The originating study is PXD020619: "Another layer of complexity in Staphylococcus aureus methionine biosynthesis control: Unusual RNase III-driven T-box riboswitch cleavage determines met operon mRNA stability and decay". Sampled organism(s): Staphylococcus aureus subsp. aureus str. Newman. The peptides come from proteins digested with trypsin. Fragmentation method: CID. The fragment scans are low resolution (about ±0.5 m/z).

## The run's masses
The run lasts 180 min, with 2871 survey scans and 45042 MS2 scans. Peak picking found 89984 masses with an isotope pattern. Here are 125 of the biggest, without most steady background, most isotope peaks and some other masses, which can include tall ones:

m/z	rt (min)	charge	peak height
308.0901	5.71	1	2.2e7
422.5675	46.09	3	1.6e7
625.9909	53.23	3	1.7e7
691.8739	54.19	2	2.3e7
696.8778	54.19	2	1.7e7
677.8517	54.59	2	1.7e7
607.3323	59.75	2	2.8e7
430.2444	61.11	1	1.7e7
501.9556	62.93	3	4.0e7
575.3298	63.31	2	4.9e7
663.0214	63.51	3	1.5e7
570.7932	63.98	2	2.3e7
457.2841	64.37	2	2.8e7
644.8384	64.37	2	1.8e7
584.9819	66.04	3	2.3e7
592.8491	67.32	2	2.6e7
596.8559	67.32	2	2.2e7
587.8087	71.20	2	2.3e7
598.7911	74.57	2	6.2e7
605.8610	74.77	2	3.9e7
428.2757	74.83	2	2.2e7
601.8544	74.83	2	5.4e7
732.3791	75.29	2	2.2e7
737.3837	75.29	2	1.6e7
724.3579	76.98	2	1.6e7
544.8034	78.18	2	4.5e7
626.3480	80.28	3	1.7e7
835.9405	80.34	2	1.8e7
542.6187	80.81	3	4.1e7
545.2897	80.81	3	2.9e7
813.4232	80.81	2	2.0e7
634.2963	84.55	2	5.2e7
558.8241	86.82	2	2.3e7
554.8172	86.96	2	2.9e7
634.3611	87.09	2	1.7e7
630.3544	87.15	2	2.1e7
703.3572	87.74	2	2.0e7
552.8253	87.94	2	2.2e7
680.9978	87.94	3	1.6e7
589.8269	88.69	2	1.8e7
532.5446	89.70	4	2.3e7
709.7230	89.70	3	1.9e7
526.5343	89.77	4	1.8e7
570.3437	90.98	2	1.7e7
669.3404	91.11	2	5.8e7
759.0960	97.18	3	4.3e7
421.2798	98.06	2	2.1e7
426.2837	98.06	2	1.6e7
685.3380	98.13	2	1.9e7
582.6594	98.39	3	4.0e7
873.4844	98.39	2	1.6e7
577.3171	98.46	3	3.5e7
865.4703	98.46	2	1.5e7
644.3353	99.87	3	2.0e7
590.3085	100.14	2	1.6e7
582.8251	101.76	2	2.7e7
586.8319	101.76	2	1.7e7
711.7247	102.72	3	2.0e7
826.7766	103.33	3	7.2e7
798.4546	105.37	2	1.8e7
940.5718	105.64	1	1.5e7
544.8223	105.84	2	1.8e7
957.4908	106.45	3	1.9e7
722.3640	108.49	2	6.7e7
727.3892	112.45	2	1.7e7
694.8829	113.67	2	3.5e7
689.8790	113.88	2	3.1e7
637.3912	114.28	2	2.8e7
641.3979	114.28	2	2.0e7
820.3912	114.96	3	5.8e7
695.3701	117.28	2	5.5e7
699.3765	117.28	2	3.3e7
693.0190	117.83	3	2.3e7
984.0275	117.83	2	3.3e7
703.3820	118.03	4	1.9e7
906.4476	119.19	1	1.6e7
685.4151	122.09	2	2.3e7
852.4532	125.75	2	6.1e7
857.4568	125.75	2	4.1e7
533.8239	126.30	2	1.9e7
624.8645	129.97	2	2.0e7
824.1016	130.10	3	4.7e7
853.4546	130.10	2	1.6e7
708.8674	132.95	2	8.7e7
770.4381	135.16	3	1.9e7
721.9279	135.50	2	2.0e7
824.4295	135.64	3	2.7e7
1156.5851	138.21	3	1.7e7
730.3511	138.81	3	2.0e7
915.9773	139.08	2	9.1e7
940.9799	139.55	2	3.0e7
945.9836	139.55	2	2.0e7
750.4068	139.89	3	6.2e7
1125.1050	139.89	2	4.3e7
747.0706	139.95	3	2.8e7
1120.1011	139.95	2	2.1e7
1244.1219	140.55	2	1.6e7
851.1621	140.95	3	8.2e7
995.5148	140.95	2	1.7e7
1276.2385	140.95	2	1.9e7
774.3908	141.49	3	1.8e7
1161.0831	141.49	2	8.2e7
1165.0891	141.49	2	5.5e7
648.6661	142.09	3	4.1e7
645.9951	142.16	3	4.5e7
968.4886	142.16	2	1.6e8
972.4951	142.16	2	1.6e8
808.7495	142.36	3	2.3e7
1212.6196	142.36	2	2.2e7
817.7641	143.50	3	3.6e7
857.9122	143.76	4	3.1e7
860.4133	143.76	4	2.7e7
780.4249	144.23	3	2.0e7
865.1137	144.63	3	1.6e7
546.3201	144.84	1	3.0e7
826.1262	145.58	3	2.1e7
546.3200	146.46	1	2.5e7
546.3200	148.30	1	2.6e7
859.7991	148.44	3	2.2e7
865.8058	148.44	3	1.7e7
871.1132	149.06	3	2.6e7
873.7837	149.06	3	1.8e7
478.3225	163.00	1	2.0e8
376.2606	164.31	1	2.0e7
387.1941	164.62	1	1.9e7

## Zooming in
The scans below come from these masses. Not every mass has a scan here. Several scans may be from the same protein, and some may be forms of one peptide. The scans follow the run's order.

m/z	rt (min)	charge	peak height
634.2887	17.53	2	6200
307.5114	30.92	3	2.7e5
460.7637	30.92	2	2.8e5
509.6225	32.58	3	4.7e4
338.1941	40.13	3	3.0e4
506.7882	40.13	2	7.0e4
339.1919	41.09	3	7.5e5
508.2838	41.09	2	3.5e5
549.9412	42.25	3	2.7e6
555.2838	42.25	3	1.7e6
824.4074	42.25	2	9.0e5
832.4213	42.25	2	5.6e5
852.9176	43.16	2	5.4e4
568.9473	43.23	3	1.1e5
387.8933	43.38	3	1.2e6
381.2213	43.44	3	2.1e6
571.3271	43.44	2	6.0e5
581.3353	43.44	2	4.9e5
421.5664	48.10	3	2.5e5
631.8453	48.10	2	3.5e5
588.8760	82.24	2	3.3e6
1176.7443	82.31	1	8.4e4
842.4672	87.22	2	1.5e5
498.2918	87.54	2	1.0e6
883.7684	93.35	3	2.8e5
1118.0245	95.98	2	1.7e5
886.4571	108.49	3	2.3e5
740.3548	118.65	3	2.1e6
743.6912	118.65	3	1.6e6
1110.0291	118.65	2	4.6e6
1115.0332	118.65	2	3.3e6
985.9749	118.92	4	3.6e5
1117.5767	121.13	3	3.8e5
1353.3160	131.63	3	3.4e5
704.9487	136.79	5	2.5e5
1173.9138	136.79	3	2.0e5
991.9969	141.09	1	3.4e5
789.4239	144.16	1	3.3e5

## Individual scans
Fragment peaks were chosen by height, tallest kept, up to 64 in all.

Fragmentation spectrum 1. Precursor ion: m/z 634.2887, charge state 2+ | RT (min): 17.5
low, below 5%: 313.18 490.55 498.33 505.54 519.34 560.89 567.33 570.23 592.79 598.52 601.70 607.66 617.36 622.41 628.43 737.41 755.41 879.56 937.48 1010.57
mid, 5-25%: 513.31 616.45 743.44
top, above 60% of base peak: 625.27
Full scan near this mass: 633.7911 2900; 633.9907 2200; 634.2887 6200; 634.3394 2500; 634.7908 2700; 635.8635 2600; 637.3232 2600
Identified fragments: 313.18 [y2+]; 513.31 [y4+]; 743.44 [y6+]; 879.56 [y7+]; 1010.57 [y8+]; 755.41 [b6+]; 560.89 [y9-H2O++]; 622.41 [b5-H2O+]; 737.41 [b6-H2O+]; 937.48 [b8-H2O+]; 625.27 [precursor-H2O++]
Assignment: EQMK[Label:13C(6)15N(2)]DDAEQR[Label:13C(6)15N(4)]
Probability correct: 99%
From: Trigger factor (tig, P66934)

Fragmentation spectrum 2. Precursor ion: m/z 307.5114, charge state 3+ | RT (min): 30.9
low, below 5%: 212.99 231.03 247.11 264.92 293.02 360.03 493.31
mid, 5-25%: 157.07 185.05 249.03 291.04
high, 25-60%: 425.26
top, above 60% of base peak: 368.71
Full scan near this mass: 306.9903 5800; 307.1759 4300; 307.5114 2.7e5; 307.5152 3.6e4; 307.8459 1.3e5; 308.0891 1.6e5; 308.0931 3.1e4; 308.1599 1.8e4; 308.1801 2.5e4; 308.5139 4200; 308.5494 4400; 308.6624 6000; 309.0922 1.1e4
Identified fragments: 493.31 [y4+]; 368.71 [y6++]; 425.26 [y7++]; 185.05 [b2+]; 157.07 [a2+]
Assignment: ALDQAFKK
Probability correct: 90%
From: Trigger factor (tig, P66934)

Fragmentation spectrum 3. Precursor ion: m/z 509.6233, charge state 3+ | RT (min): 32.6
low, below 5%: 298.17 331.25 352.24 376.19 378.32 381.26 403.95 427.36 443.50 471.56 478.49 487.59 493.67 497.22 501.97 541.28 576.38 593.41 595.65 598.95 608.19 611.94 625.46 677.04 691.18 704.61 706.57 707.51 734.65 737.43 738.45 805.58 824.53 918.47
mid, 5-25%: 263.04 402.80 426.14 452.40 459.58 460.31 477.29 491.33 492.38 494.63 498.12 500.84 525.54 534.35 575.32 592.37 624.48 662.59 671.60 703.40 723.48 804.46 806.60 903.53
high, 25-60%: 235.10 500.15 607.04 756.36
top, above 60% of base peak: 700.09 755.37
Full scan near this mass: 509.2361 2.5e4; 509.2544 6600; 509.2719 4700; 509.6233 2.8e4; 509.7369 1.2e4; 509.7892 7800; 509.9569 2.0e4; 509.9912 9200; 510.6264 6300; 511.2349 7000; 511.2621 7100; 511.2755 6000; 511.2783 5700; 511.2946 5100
Identified fragments: 331.25 [y3+]; 460.31 [y4+]; 575.32 [y5+]; 703.40 [y6+]; 804.46 [y7+]; 402.80 [y7++]; 903.53 [y8+]; 452.40 [y8++]; 607.04 [y11++]; 671.60 [y12++]; 700.09 [y13++]; 624.48 [b6+]; 723.48 [b7+]; 824.53 [b8+]; 477.29 [b9++]; 534.35 [b10++]; 677.04 [b13++]; 298.17 [b3-NH3+]; 263.04 [b5++ or y7-H2O+++]; 576.38 [y5+ isotope]; 625.46 [b6+ isotope]; 805.58 [y7+ isotope]
Assignment: KGEPIVVTKDEGVR
Probability correct: 99%
From: a variant or close relative of Probable acetyl-CoA acyltransferase (SAV0354, Q99WM3)

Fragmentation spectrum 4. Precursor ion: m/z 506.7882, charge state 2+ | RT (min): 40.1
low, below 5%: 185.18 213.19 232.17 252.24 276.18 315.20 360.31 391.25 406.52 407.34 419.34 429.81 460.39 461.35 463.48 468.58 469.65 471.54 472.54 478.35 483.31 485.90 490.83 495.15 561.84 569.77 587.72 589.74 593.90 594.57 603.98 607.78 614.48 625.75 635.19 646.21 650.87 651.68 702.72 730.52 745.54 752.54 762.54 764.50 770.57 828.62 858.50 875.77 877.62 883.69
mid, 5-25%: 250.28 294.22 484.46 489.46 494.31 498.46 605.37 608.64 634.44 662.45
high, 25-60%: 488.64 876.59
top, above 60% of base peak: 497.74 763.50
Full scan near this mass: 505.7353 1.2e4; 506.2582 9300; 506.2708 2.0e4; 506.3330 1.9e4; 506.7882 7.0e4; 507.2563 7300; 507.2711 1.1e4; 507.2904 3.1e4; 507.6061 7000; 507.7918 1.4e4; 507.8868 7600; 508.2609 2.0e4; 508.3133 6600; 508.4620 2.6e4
Identified fragments: 185.18 [y1+]; 419.34 [y3+]; 605.37 [y4+]; 662.45 [y5+]; 763.50 [y6+]; 876.59 [y7+]; 250.28 [b2+]; 594.57 [b5+]; 828.62 [b7+]; 745.54 [y6-H2O+]; 858.50 [y7-H2O+]; 497.74 [precursor-H2O++]; 764.50 [y6+ isotope]; 877.62 [y7+ isotope]
Assignment: K[Label:13C(6)15N(2)]LTGWYAR[Label:13C(6)15N(4)]
Probability correct: 99%
From: Lipid II:glycine glycyltransferase (femX, P0C1Q0)

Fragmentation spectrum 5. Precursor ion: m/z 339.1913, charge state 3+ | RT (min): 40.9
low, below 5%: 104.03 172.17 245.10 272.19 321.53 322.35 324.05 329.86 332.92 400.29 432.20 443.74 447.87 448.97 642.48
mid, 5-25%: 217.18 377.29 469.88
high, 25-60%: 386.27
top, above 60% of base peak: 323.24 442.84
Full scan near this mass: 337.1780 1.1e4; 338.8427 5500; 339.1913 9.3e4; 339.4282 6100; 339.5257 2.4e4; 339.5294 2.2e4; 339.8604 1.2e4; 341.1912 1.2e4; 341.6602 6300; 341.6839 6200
Identified fragments: 272.19 [y2+]; 321.53 [y5++]; 386.27 [y6++]; 442.84 [y7++]; 245.10 [b2+]; 377.29 [y6-H2O++]; 217.18 [a2+]
Assignment: MIEIEKPR
Probability correct: 99%
From: DNA-directed RNA polymerase subunit alpha (rpoA, A6QJ66)

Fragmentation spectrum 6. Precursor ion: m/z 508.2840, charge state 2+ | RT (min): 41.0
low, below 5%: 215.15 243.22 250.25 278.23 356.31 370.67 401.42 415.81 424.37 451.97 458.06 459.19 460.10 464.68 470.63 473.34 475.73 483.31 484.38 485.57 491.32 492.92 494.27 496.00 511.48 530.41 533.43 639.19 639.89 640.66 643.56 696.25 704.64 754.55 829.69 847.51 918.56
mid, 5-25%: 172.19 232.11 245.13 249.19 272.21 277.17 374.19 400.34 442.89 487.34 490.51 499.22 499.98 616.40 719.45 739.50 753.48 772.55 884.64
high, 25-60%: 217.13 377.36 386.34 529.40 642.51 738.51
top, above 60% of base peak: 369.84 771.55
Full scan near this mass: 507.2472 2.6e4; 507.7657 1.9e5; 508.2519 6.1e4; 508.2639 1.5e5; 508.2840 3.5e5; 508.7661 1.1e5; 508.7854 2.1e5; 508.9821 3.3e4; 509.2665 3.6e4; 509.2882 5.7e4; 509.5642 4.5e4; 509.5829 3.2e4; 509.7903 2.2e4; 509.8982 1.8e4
Same neutral mass as scan 5, in a different charge state and at about the same time. The peaks in common include that scan's b2+, y2+, y6++ and y7++.
Identified fragments: 272.21 [y2+]; 400.34 [y3+]; 529.40 [y4+]; 642.51 [y5+]; 771.55 [y6+]; 386.34 [y6++]; 884.64 [y7+]; 442.89 [y7++]; 245.13 [b2+]; 374.19 [b3+]; 487.34 [b4+]; 616.40 [b5+]; 753.48 [y6-H2O+]; 377.36 [y6-H2O++]; 217.13 [a2+]; 499.22 [precursor-H2O++]; 401.42 [y3+ isotope]; 530.41 [y4+ isotope]; 643.56 [y5+ isotope]; 772.55 [y6+ isotope]
Assignment: MIEIEKPR
Probability correct: 99%
From: DNA-directed RNA polymerase subunit alpha (rpoA, A6QJ66)

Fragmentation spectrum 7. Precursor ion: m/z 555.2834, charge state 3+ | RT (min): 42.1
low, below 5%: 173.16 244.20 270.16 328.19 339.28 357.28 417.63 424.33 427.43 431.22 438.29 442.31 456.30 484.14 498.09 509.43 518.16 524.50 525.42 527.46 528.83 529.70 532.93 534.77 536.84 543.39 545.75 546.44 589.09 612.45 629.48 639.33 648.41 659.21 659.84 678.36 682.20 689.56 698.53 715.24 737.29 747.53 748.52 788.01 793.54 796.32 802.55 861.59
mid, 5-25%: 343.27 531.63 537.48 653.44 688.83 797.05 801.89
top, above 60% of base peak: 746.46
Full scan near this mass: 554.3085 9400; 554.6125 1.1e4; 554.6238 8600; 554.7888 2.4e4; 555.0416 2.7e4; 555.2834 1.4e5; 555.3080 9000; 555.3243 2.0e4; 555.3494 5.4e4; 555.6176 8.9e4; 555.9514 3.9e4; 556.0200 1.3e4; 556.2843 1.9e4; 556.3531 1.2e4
Identified fragments: 589.09 [y10++]; 653.44 [y11++]; 688.83 [y12++]; 746.46 [y13++]; 797.05 [y14++]
Assignment: ATDAENVEK[Label:13C(6)15N(2)]EEAITK[Label:13C(6)15N(2)]
Probability correct: 99%
From: Trigger factor (tig, P66934)

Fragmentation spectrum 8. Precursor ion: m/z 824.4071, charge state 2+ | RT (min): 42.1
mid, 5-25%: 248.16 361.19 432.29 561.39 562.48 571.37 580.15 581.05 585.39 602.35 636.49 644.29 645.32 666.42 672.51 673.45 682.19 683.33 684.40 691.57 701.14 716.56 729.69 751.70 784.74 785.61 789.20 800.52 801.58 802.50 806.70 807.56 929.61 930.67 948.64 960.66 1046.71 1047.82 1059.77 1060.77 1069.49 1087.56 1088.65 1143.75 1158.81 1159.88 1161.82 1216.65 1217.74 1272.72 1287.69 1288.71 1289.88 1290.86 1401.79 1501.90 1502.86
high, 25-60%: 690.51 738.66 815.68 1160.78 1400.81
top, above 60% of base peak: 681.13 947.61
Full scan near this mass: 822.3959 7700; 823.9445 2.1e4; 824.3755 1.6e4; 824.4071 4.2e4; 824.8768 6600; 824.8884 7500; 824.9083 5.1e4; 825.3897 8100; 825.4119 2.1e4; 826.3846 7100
Compared with scan 7, this peptide measures about 16.03 Da lighter. Moved by the same mass, divided by the ion's charge: that scan's y10++ to 581.05, y12++ to 681.13, y13++ to 738.66, y14++ to 789.20.
Identified fragments: 248.16 [y2+]; 432.29 [y4+]; 561.39 [y5+]; 690.51 [y6+]; 947.61 [y8+]; 1046.71 [y9+]; 1160.78 [y10+]; 581.05 [y10++]; 1289.88 [y11+]; 681.13 [y12++]; 738.66 [y13++]; 789.20 [y14++]; 602.35 [b6+]; 1087.56 [b10+]; 1216.65 [b11+]; 1287.69 [b12+]; 1400.81 [b13+]; 701.14 [b13++]; 1501.90 [b14+]; 751.70 [b14++]; 672.51 [y6-H2O+]; 800.52 [y7-H2O+]; 929.61 [y8-H2O+]; 1143.75 [y10-NH3+]; 1272.72 [y11-NH3+]; 729.69 [y13-H2O++]; 585.39 [b6-NH3+]; 684.40 [b7-NH3+]; 1069.49 [b10-H2O+]; 802.50 [a8+]; 815.68 [precursor-H2O++]; 562.48 [y5+ isotope]; 691.57 [y6+ isotope]; 948.64 [y8+ isotope]; 1047.82 [y9+ isotope]; 1088.65 [b10+ isotope]; 1161.82 [y10+ isotope]; 1217.74 [b11+ isotope]; 1288.71 [b12+ isotope]; 1290.86 [y11+ isotope]; 1401.79 [b13+ isotope]; 1502.86 [b14+ isotope]
Assignment: ATDAENVEKEEAITK
Probability correct: 99%
From: Trigger factor (tig, P66934)

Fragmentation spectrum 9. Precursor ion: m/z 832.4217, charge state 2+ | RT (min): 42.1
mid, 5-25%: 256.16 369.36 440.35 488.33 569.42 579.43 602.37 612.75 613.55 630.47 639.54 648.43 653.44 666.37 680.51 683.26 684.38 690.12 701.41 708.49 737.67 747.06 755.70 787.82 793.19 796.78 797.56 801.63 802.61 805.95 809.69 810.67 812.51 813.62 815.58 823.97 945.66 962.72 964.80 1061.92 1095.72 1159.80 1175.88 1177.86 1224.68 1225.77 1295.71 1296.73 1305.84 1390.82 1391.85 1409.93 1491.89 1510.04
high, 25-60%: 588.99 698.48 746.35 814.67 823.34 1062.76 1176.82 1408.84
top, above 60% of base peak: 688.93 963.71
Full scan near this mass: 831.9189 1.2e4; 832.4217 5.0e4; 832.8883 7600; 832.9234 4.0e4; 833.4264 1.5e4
The same neutral mass as scan 7, in a different charge state and at about the same time. Shared peaks include scan 7's y10++, y11++, y12++ and y13++.
Identified fragments: 256.16 [y2+]; 369.36 [y3+]; 440.35 [y4+]; 569.42 [y5+]; 698.48 [y6+]; 963.71 [y8+]; 1062.76 [y9+]; 1176.82 [y10+]; 588.99 [y10++]; 1305.84 [y11+]; 653.44 [y11++]; 688.93 [y12++]; 746.35 [y13++]; 488.33 [b5+]; 602.37 [b6+]; 701.41 [b7+]; 1095.72 [b10+]; 1224.68 [b11+]; 1295.71 [b12+]; 648.43 [b12++]; 1408.84 [b13+]; 755.70 [b14++]; 680.51 [y6-H2O+]; 945.66 [y8-H2O+]; 1159.80 [y10-NH3+]; 737.67 [y13-H2O++]; 684.38 [b7-NH3+]; 812.51 [b8-H2O+]; 1390.82 [b13-H2O+]; 823.34 [precursor-H2O++]; 964.80 [y8+ isotope]; 1177.86 [y10+ isotope]; 1225.77 [b11+ isotope]; 1296.73 [b12+ isotope]; 1409.93 [b13+ isotope]
Assignment: ATDAENVEK[Label:13C(6)15N(2)]EEAITK[Label:13C(6)15N(2)]
Probability correct: 99%
From: Trigger factor (tig, P66934)

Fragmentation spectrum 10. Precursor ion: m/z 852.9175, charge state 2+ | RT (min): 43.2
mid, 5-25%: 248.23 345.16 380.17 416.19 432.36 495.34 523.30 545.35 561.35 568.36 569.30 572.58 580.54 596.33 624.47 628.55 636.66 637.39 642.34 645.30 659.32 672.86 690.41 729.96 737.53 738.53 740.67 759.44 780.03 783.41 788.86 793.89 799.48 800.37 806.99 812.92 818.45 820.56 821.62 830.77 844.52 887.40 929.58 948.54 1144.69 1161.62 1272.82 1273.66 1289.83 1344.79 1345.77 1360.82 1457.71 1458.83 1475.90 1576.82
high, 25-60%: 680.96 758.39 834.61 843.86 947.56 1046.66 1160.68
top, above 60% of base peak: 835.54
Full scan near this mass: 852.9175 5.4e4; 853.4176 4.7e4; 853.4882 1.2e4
Relative to scan 8, the neutral mass is about 57.02 Da heavier. Recurring here: scan 8's y6+, y8+, y9+, y10+, y11+, y12++, y13++ and y14++. Shifted by that mass: scan 8's b6+ to 659.32, b10+ to 1144.69, b11+ to 1273.66, b12+ to 1344.79, b13+ to 1457.71.
Identified fragments: 248.23 [y2+]; 432.36 [y4+]; 561.35 [y5+]; 690.41 [y6+]; 818.45 [y7+]; 947.56 [y8+]; 1046.66 [y9+]; 1160.68 [y10+]; 1289.83 [y11+]; 645.30 [y11++]; 1360.82 [y12+]; 680.96 [y12++]; 1475.90 [y13+]; 738.53 [y13++]; 1576.82 [y14+]; 788.86 [y14++]; 345.16 [b3+]; 416.19 [b4+]; 545.35 [b5+]; 659.32 [b6+]; 758.39 [b7+]; 887.40 [b8+]; 1144.69 [b10+]; 1273.66 [b11+]; 637.39 [b11++]; 1344.79 [b12+]; 672.86 [b12++]; 1457.71 [b13+]; 929.58 [y8-H2O+]; 1272.82 [y11-NH3+]; 642.34 [b6-NH3+]; 780.03 [b14++ or y14-H2O++]; 843.86 [precursor-H2O++]; 759.44 [b7+ isotope]; 948.54 [y8+ isotope]; 1161.62 [y10+ isotope]; 1345.77 [b12+ isotope]
Assignment: [Carbamidomethyl]-ATDAENVEKEEAITK
Probability correct: 90%
From: Trigger factor (tig, P66934)

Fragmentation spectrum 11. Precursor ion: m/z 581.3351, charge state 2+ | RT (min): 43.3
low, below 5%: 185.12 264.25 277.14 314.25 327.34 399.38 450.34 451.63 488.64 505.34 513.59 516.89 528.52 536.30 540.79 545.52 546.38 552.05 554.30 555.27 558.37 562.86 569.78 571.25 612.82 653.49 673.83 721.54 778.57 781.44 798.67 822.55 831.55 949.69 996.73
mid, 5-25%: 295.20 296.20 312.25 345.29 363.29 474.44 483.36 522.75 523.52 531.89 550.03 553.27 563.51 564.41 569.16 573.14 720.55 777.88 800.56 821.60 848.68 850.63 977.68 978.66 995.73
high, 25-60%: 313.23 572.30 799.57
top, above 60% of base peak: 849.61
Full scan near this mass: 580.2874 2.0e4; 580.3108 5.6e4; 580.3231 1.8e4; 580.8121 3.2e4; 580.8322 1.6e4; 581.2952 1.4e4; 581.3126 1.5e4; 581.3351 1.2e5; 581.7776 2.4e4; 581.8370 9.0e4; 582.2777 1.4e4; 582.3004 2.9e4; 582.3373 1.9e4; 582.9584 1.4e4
Identified fragments: 313.23 [y2+]; 799.57 [y6+]; 483.36 [y7++]; 531.89 [y8++]; 363.29 [b3+]; 720.55 [b6+]; 849.61 [b7+]; 977.68 [b8+]; 781.44 [y6-H2O+]; 345.29 [b3-H2O+]; 831.55 [b7-H2O+]; 545.52 [a5+]; 821.60 [a7+]; 949.69 [a8+]; 572.30 [precursor-H2O++]; 721.54 [b6+ isotope]; 800.56 [y6+ isotope]; 850.63 [b7+ isotope]; 978.66 [b8+ isotope]
Assignment: VPR[Label:13C(6)15N(4)]PIFEQR[Label:13C(6)15N(4)]
Probability correct: 99%
From: Trigger factor (tig, P66934)

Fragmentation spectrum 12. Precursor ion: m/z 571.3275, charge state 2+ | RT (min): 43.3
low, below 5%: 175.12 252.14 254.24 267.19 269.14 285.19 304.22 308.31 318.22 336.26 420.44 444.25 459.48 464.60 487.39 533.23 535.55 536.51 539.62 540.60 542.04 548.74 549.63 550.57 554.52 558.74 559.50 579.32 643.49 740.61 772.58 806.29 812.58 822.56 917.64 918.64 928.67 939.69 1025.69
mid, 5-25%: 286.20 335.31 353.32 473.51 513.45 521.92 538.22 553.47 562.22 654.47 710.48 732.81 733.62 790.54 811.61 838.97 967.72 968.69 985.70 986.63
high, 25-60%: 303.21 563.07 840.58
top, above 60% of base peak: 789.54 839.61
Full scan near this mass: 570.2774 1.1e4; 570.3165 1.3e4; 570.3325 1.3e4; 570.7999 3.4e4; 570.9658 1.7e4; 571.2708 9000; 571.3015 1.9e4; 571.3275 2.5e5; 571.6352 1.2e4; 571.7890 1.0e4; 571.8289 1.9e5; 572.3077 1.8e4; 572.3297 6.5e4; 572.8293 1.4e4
Identified fragments: 175.12 [y1+]; 303.21 [y2+]; 579.32 [y4+]; 789.54 [y6+]; 473.51 [y7++]; 353.32 [b3+]; 710.48 [b6+]; 839.61 [b7+]; 967.72 [b8+]; 285.19 [y2-H2O+]; 286.20 [y2-NH3+]; 928.67 [y7-NH3+]; 1025.69 [y8-NH3+]; 335.31 [b3-H2O+]; 822.56 [b7-NH3+]; 811.61 [a7+]; 790.54 [y6+ isotope]; 840.58 [b7+ isotope]; 968.69 [b8+ isotope]
Assignment: VPRPIFEQR
Probability correct: 99%
From: Trigger factor (tig, P66934)

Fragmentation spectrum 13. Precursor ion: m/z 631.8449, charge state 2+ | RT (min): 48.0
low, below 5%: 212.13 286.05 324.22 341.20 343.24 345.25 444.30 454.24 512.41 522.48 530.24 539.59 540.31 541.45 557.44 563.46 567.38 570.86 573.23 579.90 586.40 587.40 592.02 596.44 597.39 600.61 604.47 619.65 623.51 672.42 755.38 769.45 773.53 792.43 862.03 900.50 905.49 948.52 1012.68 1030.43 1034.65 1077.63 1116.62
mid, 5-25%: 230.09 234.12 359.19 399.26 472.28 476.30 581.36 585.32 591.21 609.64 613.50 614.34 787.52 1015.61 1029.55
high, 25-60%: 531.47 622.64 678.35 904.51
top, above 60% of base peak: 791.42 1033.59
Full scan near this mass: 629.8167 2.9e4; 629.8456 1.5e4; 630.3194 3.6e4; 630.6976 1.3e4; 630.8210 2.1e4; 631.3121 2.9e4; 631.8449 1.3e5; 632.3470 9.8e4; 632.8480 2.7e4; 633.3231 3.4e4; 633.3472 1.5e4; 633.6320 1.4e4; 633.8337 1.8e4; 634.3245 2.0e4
Identified fragments: 234.12 [y2+]; 476.30 [y4+]; 591.21 [y5+]; 678.35 [y6+]; 791.42 [y7+]; 904.51 [y8+]; 1033.59 [y9+]; 581.36 [y10++]; 230.09 [b2+]; 359.19 [b3+]; 472.28 [b4+]; 585.32 [b5+]; 672.42 [b6+]; 787.52 [b7+]; 900.50 [b8+]; 1029.55 [b9+]; 1116.62 [b10+]; 345.25 [y3-H2O+]; 1015.61 [y9-H2O+]; 212.13 [b2-H2O+]; 341.20 [b3-H2O+]; 454.24 [b4-H2O+]; 567.38 [b5-H2O+]; 769.45 [b7-H2O+]; 444.30 [a4+]; 622.64 [precursor-H2O++]; 586.40 [b5+ isotope]; 592.02 [y5+ isotope]; 792.43 [y7+ isotope]; 905.49 [y8+ isotope]; 1030.43 [b9+ isotope]; 1034.65 [y9+ isotope]
Assignment: TKEIISDIESK
Probability correct: 99%
From: Uncharacterized protein (NWMN_1861, A0A0H3K9B0)

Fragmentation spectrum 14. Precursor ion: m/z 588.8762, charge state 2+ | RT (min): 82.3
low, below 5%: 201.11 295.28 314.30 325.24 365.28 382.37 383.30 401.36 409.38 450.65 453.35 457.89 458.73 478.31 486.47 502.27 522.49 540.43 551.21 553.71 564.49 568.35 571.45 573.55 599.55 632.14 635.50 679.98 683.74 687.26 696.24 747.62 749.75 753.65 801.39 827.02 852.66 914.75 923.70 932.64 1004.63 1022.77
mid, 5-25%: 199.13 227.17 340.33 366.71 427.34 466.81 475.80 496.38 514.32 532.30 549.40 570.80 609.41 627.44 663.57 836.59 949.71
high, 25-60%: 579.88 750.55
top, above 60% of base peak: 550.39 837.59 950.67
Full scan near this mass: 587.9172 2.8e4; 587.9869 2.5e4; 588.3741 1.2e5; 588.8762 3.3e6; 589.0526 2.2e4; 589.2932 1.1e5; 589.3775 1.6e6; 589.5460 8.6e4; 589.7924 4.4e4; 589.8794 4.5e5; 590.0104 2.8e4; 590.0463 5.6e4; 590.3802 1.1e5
Identified fragments: 453.35 [y5+]; 550.39 [y6+]; 663.57 [y7+]; 750.55 [y8+]; 837.59 [y9+]; 950.67 [y10+]; 475.80 [y10++]; 227.17 [b2+]; 340.33 [b3+]; 427.34 [b4+]; 514.32 [b5+]; 627.44 [b6+]; 923.70 [b10+]; 1022.77 [b11+]; 409.38 [b4-H2O+]; 496.38 [b5-H2O+]; 609.41 [b6-H2O+]; 1004.63 [b11-H2O+]; 199.13 [a2+]; 486.47 [a5+]; 599.55 [a6+]; 579.88 [precursor-H2O++]; 551.21 [y6+ isotope]
Assignment: ILLSSLPGAAVK[Label:13C(6)15N(2)]
Probability correct: 99%
From: DNA-directed RNA polymerase subunit alpha (rpoA, A6QJ66)

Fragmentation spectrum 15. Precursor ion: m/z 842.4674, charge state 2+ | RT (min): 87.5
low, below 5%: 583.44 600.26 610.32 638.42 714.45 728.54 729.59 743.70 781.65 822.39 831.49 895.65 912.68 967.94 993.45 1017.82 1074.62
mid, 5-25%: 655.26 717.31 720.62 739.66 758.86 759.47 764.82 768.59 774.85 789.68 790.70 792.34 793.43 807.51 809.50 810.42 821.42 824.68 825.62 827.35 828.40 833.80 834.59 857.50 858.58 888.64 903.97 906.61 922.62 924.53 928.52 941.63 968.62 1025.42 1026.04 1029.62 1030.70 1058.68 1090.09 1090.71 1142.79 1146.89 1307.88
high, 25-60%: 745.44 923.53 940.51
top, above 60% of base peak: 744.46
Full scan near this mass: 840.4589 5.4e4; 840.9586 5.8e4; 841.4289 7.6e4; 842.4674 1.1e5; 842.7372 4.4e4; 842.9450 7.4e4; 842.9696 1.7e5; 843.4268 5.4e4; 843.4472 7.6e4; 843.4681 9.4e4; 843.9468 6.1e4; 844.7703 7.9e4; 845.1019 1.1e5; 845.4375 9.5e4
Identified fragments: 744.46 [y6+]; 857.50 [y7+]; 928.52 [y8+]; 1029.62 [y9+]; 1142.79 [y10+]; 655.26 [b6+]; 827.35 [b8+]; 940.51 [b9+]; 638.42 [b6-NH3+]; 809.50 [b8-H2O+]; 810.42 [b8-NH3+]; 922.62 [b9-H2O+]; 923.53 [b9-NH3+]; 833.80 [precursor-H2O++]; 745.44 [y6+ isotope]; 828.40 [b8+ isotope]; 858.58 [y7+ isotope]; 924.53 [b9-NH3+ isotope]; 941.63 [b9+ isotope]; 1030.70 [y9+ isotope]
Assignment: IINSNLTAIPITEER
Probability correct: 90%
From: LysR family regulatory protein (NWMN_0035, A0A0H3KD85)

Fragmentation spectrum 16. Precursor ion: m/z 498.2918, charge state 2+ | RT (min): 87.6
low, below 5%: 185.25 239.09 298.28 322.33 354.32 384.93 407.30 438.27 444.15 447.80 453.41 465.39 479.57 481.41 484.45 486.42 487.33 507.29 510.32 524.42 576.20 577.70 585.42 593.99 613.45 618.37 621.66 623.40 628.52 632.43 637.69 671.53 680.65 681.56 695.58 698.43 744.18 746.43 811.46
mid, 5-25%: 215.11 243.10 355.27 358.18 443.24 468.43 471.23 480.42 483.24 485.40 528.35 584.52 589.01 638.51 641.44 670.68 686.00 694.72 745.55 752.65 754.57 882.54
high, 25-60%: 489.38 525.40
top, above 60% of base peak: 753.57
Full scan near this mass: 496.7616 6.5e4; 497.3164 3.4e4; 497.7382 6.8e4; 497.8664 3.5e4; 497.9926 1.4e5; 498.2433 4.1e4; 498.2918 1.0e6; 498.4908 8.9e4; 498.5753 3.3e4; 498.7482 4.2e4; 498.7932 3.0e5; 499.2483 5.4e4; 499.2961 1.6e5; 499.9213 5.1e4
Identified fragments: 185.25 [y1+]; 298.28 [y2+]; 355.27 [y3+]; 468.43 [y4+]; 525.40 [y5+]; 638.51 [y6+]; 753.57 [y7+]; 882.54 [y8+]; 243.10 [b2+]; 358.18 [b3+]; 471.23 [b4+]; 528.35 [b5+]; 641.44 [b6+]; 698.43 [b7+]; 811.46 [b8+]; 510.32 [b5-H2O+]; 623.40 [b6-H2O+]; 215.11 [a2+]; 613.45 [a6+]; 489.38 [precursor-H2O++]; 754.57 [y7+ isotope]
Assignment: LEDLGLGLR[Label:13C(6)15N(4)]
Probability correct: 99%
From: DNA-directed RNA polymerase subunit alpha (rpoA, A6QJ66)

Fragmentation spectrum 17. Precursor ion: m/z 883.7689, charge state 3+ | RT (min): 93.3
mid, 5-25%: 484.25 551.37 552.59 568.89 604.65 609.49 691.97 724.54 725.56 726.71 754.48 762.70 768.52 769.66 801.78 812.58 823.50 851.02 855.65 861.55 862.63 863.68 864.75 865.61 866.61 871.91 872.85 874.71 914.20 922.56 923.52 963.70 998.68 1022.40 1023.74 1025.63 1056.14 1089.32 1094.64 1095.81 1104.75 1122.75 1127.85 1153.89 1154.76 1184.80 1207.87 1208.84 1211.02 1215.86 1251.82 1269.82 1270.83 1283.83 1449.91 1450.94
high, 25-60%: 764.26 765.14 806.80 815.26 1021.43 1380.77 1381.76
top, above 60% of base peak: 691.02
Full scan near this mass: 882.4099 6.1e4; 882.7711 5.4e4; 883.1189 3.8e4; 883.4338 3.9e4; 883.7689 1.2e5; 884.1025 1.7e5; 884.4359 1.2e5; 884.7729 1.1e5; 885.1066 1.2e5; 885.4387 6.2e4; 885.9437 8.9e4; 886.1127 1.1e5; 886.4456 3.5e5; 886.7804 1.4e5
Identified fragments: 725.56 [y7+]; 862.63 [y8+]; 1025.63 [y9+]; 1283.83 [y11+]; 1380.77 [y12+]; 691.02 [y12++]; 815.26 [y14++]; 864.75 [y15++]; 914.20 [y16++]; 963.70 [y17++]; 1021.43 [y18++]; 1089.32 [y19++]; 1153.89 [y20++]; 851.02 [y22+++]; 609.49 [b5+]; 724.54 [b6+]; 823.50 [b7+]; 922.56 [b8+]; 1122.75 [b10+]; 1269.82 [b11+]; 998.68 [b17++]; 1127.85 [b19++]; 855.65 [y15-H2O++]; 1104.75 [b10-H2O+]; 1094.64 [a10+]; 863.68 [y8+ isotope]; 923.52 [b8+ isotope]; 1270.83 [b11+ isotope]; 1381.76 [y12+ isotope]
Assignment: VDEEK[Label:13C(6)15N(2)]DVVVTFPEEYHAEELAGK[Label:13C(6)15N(2)]
Probability correct: 99%
From: Trigger factor (tig, P66934)

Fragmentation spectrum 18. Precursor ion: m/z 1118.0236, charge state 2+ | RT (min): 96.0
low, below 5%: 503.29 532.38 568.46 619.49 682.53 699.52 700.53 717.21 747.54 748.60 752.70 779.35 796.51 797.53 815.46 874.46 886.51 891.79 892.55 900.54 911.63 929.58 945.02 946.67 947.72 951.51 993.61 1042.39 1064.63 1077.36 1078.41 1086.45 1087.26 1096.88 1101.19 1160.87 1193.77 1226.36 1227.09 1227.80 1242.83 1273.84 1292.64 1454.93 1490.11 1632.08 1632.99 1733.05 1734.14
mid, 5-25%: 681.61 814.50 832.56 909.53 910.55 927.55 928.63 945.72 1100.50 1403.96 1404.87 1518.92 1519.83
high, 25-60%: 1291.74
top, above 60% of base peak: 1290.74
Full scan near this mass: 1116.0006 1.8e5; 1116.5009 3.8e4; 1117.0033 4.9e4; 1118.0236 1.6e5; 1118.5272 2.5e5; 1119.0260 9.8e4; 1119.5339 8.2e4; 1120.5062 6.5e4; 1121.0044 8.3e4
Identified fragments: 747.54 [y6+]; 993.61 [y8+]; 1064.63 [y9+]; 1193.77 [y10+]; 1290.74 [y11+]; 1403.96 [y12+]; 1518.92 [y13+]; 1632.08 [y14+]; 1733.05 [y15+]; 503.29 [b5+]; 832.56 [b8+]; 945.72 [b9+]; 1242.83 [b12+]; 699.52 [b7-H2O+]; 814.50 [b8-H2O+]; 927.55 [b9-H2O+]; 748.60 [y6+ isotope]; 946.67 [b9+ isotope]; 1291.74 [y11+ isotope]; 1404.87 [y12+ isotope]; 1519.83 [y13+ isotope]; 1734.14 [y15+ isotope]
Assignment: ATDNTTIDIPEAM[Oxidation]VNTELDR
Probability correct: 99%
From: Trigger factor (tig, P66934)

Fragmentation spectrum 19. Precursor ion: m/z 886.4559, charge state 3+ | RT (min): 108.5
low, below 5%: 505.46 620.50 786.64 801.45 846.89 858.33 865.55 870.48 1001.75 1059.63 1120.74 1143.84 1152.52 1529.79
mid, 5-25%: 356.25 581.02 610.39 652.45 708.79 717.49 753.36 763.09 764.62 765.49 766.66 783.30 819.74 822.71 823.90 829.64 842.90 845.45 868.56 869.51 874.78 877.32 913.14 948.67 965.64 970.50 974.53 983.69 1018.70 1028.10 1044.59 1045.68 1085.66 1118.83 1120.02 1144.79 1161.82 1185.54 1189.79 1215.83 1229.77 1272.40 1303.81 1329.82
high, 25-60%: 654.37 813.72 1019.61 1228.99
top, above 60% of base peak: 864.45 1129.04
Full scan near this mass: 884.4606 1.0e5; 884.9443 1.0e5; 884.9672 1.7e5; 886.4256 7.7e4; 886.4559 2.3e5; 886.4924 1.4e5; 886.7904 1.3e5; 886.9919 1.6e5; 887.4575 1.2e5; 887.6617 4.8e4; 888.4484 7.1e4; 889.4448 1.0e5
Identified fragments: 717.49 [y6+]; 864.45 [y7+]; 965.64 [y8+]; 1161.82 [y10+]; 763.09 [y13++]; 913.14 [y16++]; 970.50 [y17++]; 1028.10 [y18++]; 1085.66 [y19++]; 1129.04 [y20++]; 753.36 [y20+++]; 1185.54 [y21++]; 1019.61 [b10+]; 948.67 [y8-NH3+]; 1143.84 [y10-H2O+]; 1144.79 [y10-NH3+]; 865.55 [y7+ isotope]
Assignment: LSSISDDDSVNLNK[Label:13C(6)15N(2)]PVTFANAYLR[Label:13C(6)15N(4)]
Probability correct: 99%
From: Uncharacterized protein (NWMN_1670, A0A0H3K933)

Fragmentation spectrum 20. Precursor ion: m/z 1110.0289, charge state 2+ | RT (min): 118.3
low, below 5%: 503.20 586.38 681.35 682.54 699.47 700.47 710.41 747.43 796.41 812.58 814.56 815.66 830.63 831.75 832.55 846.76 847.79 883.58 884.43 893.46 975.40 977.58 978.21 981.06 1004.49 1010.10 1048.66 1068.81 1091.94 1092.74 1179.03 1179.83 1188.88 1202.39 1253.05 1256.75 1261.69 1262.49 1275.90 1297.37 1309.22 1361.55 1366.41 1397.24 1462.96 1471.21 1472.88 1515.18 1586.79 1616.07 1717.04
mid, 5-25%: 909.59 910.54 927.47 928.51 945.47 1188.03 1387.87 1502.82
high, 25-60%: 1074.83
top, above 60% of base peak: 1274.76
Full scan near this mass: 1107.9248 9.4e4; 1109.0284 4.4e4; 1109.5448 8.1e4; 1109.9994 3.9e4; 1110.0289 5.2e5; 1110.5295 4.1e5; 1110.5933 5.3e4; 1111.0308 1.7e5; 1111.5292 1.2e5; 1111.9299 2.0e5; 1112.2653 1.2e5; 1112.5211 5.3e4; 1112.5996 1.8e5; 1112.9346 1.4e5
Against scan 18, this peptide measures about 15.99 Da lighter. Shared peaks include that scan's b8+, b9+ and y6+. Shifted by that mass: scan 18's y8+ to 977.58, y9+ to 1048.66, y11+ to 1274.76, y12+ to 1387.87, y13+ to 1502.82.
Identified fragments: 747.43 [y6+]; 846.76 [y7+]; 977.58 [y8+]; 1048.66 [y9+]; 1274.76 [y11+]; 1387.87 [y12+]; 1502.82 [y13+]; 1616.07 [y14+]; 909.59 [y16++]; 1074.83 [y19++]; 832.55 [b8+]; 945.47 [b9+]; 1472.88 [b14+]; 1256.75 [y11-H2O+]; 699.47 [b7-H2O+]; 700.47 [b7-NH3+]; 814.56 [b8-H2O+]; 927.47 [b9-H2O+]; 928.51 [b9-NH3+]; 847.79 [y7+ isotope]; 1275.90 [y11+ isotope]
Assignment: ATDNTTIDIPEAMVNTELDR
Probability correct: 99%
From: Trigger factor (tig, P66934)

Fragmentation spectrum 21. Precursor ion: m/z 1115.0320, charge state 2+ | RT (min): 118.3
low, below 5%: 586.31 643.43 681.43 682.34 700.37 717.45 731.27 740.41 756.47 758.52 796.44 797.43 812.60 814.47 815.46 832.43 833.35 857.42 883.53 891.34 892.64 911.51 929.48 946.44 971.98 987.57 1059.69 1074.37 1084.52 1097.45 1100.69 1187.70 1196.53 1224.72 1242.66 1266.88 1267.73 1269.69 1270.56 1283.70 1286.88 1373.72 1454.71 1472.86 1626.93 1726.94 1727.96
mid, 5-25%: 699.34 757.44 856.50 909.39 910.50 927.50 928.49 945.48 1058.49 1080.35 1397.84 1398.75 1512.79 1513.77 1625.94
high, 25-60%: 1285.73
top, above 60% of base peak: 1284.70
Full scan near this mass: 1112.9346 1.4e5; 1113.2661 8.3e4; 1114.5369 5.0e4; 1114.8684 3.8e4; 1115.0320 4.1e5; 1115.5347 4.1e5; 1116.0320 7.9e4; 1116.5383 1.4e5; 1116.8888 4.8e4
Relative to scan 20, the neutral mass is about 10.01 Da heavier. Shared peaks include scan 20's b8+, b9+ and b14+. Shifted by that mass: that scan's y6+ to 757.44, y7+ to 856.50, y8+ to 987.57, y9+ to 1058.49, y11+ to 1284.70.
Identified fragments: 643.43 [y5+]; 757.44 [y6+]; 856.50 [y7+]; 987.57 [y8+]; 1058.49 [y9+]; 1284.70 [y11+]; 1397.84 [y12+]; 1512.79 [y13+]; 1625.94 [y14+]; 1726.94 [y15+]; 832.43 [b8+]; 945.48 [b9+]; 1242.66 [b12+]; 1373.72 [b13+]; 1472.86 [b14+]; 814.47 [b8-H2O+]; 927.50 [b9-H2O+]; 1454.71 [b14-H2O+]; 758.52 [y6+ isotope]; 833.35 [b8+ isotope]; 857.42 [y7+ isotope]; 946.44 [b9+ isotope]; 1285.73 [y11+ isotope]; 1398.75 [y12+ isotope]; 1513.77 [y13+ isotope]; 1626.93 [y14+ isotope]; 1727.96 [y15+ isotope]
Assignment: ATDNTTIDIPEAMVNTELDR[Label:13C(6)15N(4)]
Probability correct: 99%
From: Trigger factor (tig, P66934)

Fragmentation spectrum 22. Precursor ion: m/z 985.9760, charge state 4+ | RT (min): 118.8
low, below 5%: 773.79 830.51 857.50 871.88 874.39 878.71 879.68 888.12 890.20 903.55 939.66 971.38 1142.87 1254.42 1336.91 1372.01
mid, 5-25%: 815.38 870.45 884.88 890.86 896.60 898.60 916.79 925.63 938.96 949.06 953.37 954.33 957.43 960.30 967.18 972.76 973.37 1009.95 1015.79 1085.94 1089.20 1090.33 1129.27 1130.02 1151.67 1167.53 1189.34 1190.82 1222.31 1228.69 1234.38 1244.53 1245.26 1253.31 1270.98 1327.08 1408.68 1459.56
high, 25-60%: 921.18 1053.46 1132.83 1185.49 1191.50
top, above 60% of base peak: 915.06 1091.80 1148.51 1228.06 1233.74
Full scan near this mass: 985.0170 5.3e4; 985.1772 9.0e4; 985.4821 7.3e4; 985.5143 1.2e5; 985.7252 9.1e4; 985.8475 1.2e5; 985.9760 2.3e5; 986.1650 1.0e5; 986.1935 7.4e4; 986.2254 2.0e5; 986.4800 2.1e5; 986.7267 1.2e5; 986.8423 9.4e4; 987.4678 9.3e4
Identified fragments: 938.96 [y15++]; 1089.20 [y18++]; 1132.83 [y19++]; 1189.34 [y20++]; 1253.31 [y21++]; 884.88 [y22+++]; 1015.79 [y25+++]; 1053.46 [y26+++]; 1091.80 [y27+++]; 1129.27 [y28+++]; 1148.51 [y29+++]; 1233.74 [y31+++]; 896.60 [b8+]
Assignment: IQQQGLDLQTYFQISGQDETQLREQMKDDAEQR picked at isotope +1
Probability correct: 85%
From: Trigger factor (tig, P66934)

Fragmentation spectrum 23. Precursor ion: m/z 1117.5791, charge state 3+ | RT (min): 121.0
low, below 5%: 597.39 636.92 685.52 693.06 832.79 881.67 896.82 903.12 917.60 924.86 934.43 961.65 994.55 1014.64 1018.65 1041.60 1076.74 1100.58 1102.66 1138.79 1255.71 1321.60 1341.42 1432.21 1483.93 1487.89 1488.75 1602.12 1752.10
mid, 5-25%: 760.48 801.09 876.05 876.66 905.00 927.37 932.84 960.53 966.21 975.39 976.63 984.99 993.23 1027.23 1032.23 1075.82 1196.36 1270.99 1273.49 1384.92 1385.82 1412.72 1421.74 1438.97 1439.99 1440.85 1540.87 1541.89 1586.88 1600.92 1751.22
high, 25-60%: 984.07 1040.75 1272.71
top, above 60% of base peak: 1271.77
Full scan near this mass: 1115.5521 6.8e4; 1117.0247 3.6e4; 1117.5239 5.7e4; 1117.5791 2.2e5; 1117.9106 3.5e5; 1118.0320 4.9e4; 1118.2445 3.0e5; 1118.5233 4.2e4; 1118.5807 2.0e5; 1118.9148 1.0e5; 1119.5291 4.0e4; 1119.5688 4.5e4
Identified fragments: 597.39 [y5+]; 760.48 [y6+]; 960.53 [y8+]; 1271.77 [y11+]; 1384.92 [y12+]; 693.06 [y12++]; 1483.93 [y13+]; 1540.87 [y14+]; 1751.22 [y16+]; 876.05 [y16++]; 932.84 [y17++]; 1487.89 [b14+]; 1600.92 [b15+]; 801.09 [b15++]; 984.07 [b19++]; 1040.75 [b20++]; 1138.79 [b22++]; 1196.36 [b23++]; 975.39 [b19-H2O++]; 1075.82 [y9+ or y20-NH3++]; 961.65 [y8+ isotope]; 1272.71 [y11+ isotope]; 1385.82 [y12+ isotope]; 1488.75 [b14+ isotope]; 1541.89 [y14+ isotope]; 1602.12 [b15+ isotope]; 1752.10 [y16+ isotope]
Assignment: GR[Label:13C(6)15N(4)]GYALAEQNNTSDLPIGVIPVDSLYSPVER[Label:13C(6)15N(4)]
Probability correct: 90%
From: DNA-directed RNA polymerase subunit alpha (rpoA, A6QJ66)

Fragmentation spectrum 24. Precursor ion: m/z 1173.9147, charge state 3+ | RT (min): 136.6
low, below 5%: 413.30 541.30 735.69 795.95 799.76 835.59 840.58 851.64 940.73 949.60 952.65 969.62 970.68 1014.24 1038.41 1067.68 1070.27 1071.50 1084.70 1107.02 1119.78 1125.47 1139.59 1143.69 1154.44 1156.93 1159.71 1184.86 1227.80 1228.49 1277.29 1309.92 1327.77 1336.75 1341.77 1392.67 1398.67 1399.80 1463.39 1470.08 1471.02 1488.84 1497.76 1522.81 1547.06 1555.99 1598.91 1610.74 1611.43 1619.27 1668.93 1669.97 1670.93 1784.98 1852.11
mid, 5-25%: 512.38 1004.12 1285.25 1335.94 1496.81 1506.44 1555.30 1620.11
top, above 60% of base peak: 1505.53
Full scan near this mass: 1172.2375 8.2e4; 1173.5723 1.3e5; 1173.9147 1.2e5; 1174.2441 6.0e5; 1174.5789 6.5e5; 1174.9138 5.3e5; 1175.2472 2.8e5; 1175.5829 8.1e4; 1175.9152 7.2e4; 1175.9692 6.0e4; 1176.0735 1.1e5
Identified fragments: 969.62 [y7+]; 1619.27 [y28++]; 512.38 [b4+]; 851.64 [b7+]; 1067.68 [b9+]; 1852.11 [b16+]
Assignment: FK[Label:13C(6)15N(2)]EVPELTDEIANELDAEANTVNEYK[Label:13C(6)15N(2)]ENLR[Label:13C(6)15N(4)]
Probability correct: 90%
From: a variant or close relative of Trigger factor (tig, P66934)

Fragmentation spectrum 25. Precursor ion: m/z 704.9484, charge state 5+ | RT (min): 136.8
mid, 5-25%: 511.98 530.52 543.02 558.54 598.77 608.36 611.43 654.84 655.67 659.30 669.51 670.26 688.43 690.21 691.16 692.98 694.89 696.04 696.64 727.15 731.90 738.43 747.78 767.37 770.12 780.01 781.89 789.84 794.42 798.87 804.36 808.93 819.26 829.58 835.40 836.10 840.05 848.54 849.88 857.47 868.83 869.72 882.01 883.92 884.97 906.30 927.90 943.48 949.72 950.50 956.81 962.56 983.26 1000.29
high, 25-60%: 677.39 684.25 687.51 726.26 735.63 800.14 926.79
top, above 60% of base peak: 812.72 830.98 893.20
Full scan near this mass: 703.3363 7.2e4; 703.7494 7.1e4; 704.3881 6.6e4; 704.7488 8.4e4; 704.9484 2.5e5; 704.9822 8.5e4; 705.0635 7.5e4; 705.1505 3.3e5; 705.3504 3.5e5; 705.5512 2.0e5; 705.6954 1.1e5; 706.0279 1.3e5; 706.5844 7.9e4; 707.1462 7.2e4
Identified fragments: 677.39 [y5+]; 735.63 [y12++]; 893.20 [y15++]; 949.72 [y16++]; 738.43 [b6+]; 812.72 [b14++]; 926.79 [b16++]
Assignment: FK[Label:13C(6)15N(2)]EVPELTDEIANELDAEANTVDEYK[Label:13C(6)15N(2)]ENLR[Label:13C(6)15N(4)]
Probability correct: 99%
From: Trigger factor (tig, P66934)

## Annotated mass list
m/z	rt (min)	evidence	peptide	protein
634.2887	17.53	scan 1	EQMK[Label:13C(6)15N(2)]DDAEQR[Label:13C(6)15N(4)]	tig
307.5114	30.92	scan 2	ALDQAFKK	tig
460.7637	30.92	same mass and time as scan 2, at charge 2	ALDQAFKK	tig
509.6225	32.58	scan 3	KGEPIVVTKDEGVR	a variant or close relative of SAV0354
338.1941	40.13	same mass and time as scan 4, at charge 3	K[Label:13C(6)15N(2)]LTGWYAR[Label:13C(6)15N(4)]	femX
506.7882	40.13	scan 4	K[Label:13C(6)15N(2)]LTGWYAR[Label:13C(6)15N(4)]	femX
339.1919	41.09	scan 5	MIEIEKPR	rpoA
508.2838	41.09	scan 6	MIEIEKPR	rpoA
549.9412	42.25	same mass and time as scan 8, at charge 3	ATDAENVEKEEAITK	tig
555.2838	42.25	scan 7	ATDAENVEK[Label:13C(6)15N(2)]EEAITK[Label:13C(6)15N(2)]	tig
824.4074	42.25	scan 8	ATDAENVEKEEAITK	tig
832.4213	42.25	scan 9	ATDAENVEK[Label:13C(6)15N(2)]EEAITK[Label:13C(6)15N(2)]	tig
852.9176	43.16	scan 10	[Carbamidomethyl]-ATDAENVEKEEAITK	tig
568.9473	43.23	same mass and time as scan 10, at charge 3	[Carbamidomethyl]-ATDAENVEKEEAITK	tig
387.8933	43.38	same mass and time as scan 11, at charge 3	VPR[Label:13C(6)15N(4)]PIFEQR[Label:13C(6)15N(4)]	tig
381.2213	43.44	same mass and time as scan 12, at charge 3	VPRPIFEQR	tig
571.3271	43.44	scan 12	VPRPIFEQR	tig
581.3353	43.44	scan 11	VPR[Label:13C(6)15N(4)]PIFEQR[Label:13C(6)15N(4)]	tig
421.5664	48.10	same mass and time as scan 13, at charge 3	TKEIISDIESK	Uncharacterized protein (A0A0H3K9B0)
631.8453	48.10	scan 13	TKEIISDIESK	Uncharacterized protein (A0A0H3K9B0)
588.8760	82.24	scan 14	ILLSSLPGAAVK[Label:13C(6)15N(2)]	rpoA
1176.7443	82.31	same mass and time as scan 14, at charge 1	ILLSSLPGAAVK[Label:13C(6)15N(2)]	rpoA
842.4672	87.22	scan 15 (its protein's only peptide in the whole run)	IINSNLTAIPITEER	LysR family regulatory protein (A0A0H3KD85) (rests on one peptide)
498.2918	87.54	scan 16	LEDLGLGLR[Label:13C(6)15N(4)]	rpoA
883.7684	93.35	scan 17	VDEEK[Label:13C(6)15N(2)]DVVVTFPEEYHAEELAGK[Label:13C(6)15N(2)]	tig
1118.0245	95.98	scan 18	ATDNTTIDIPEAM[Oxidation]VNTELDR	tig
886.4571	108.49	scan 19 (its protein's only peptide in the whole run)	LSSISDDDSVNLNK[Label:13C(6)15N(2)]PVTFANAYLR[Label:13C(6)15N(4)]	Uncharacterized protein (A0A0H3K933) (rests on one peptide)
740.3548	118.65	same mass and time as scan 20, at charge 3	ATDNTTIDIPEAMVNTELDR	tig
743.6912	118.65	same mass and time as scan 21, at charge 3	ATDNTTIDIPEAMVNTELDR[Label:13C(6)15N(4)]	tig
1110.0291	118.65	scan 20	ATDNTTIDIPEAMVNTELDR	tig
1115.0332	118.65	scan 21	ATDNTTIDIPEAMVNTELDR[Label:13C(6)15N(4)]	tig
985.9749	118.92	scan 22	IQQQGLDLQTYFQISGQDETQLREQMKDDAEQR picked at isotope +1	tig
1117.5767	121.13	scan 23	GR[Label:13C(6)15N(4)]GYALAEQNNTSDLPIGVIPVDSLYSPVER[Label:13C(6)15N(4)]	rpoA
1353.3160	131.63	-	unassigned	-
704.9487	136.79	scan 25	FK[Label:13C(6)15N(2)]EVPELTDEIANELDAEANTVDEYK[Label:13C(6)15N(2)]ENLR[Label:13C(6)15N(4)]	tig
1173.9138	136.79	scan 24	FK[Label:13C(6)15N(2)]EVPELTDEIANELDAEANTVNEYK[Label:13C(6)15N(2)]ENLR[Label:13C(6)15N(4)]	a variant or close relative of tig
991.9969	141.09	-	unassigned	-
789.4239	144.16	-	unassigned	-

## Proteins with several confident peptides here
- Scans 1, 2, 7, 8, 9, 10, 11, 12, 17, 18, 20, 21, 22, 24 and 25: 9 peptides of Trigger factor (tig, P66934) or of its close relatives.
- Scans 5, 6, 14, 16 and 23: 4 peptides of DNA-directed RNA polymerase subunit alpha (rpoA, A6QJ66). These scans cover residues 1-8, 43-54, 145-175 and 303-311 of its 314 residues.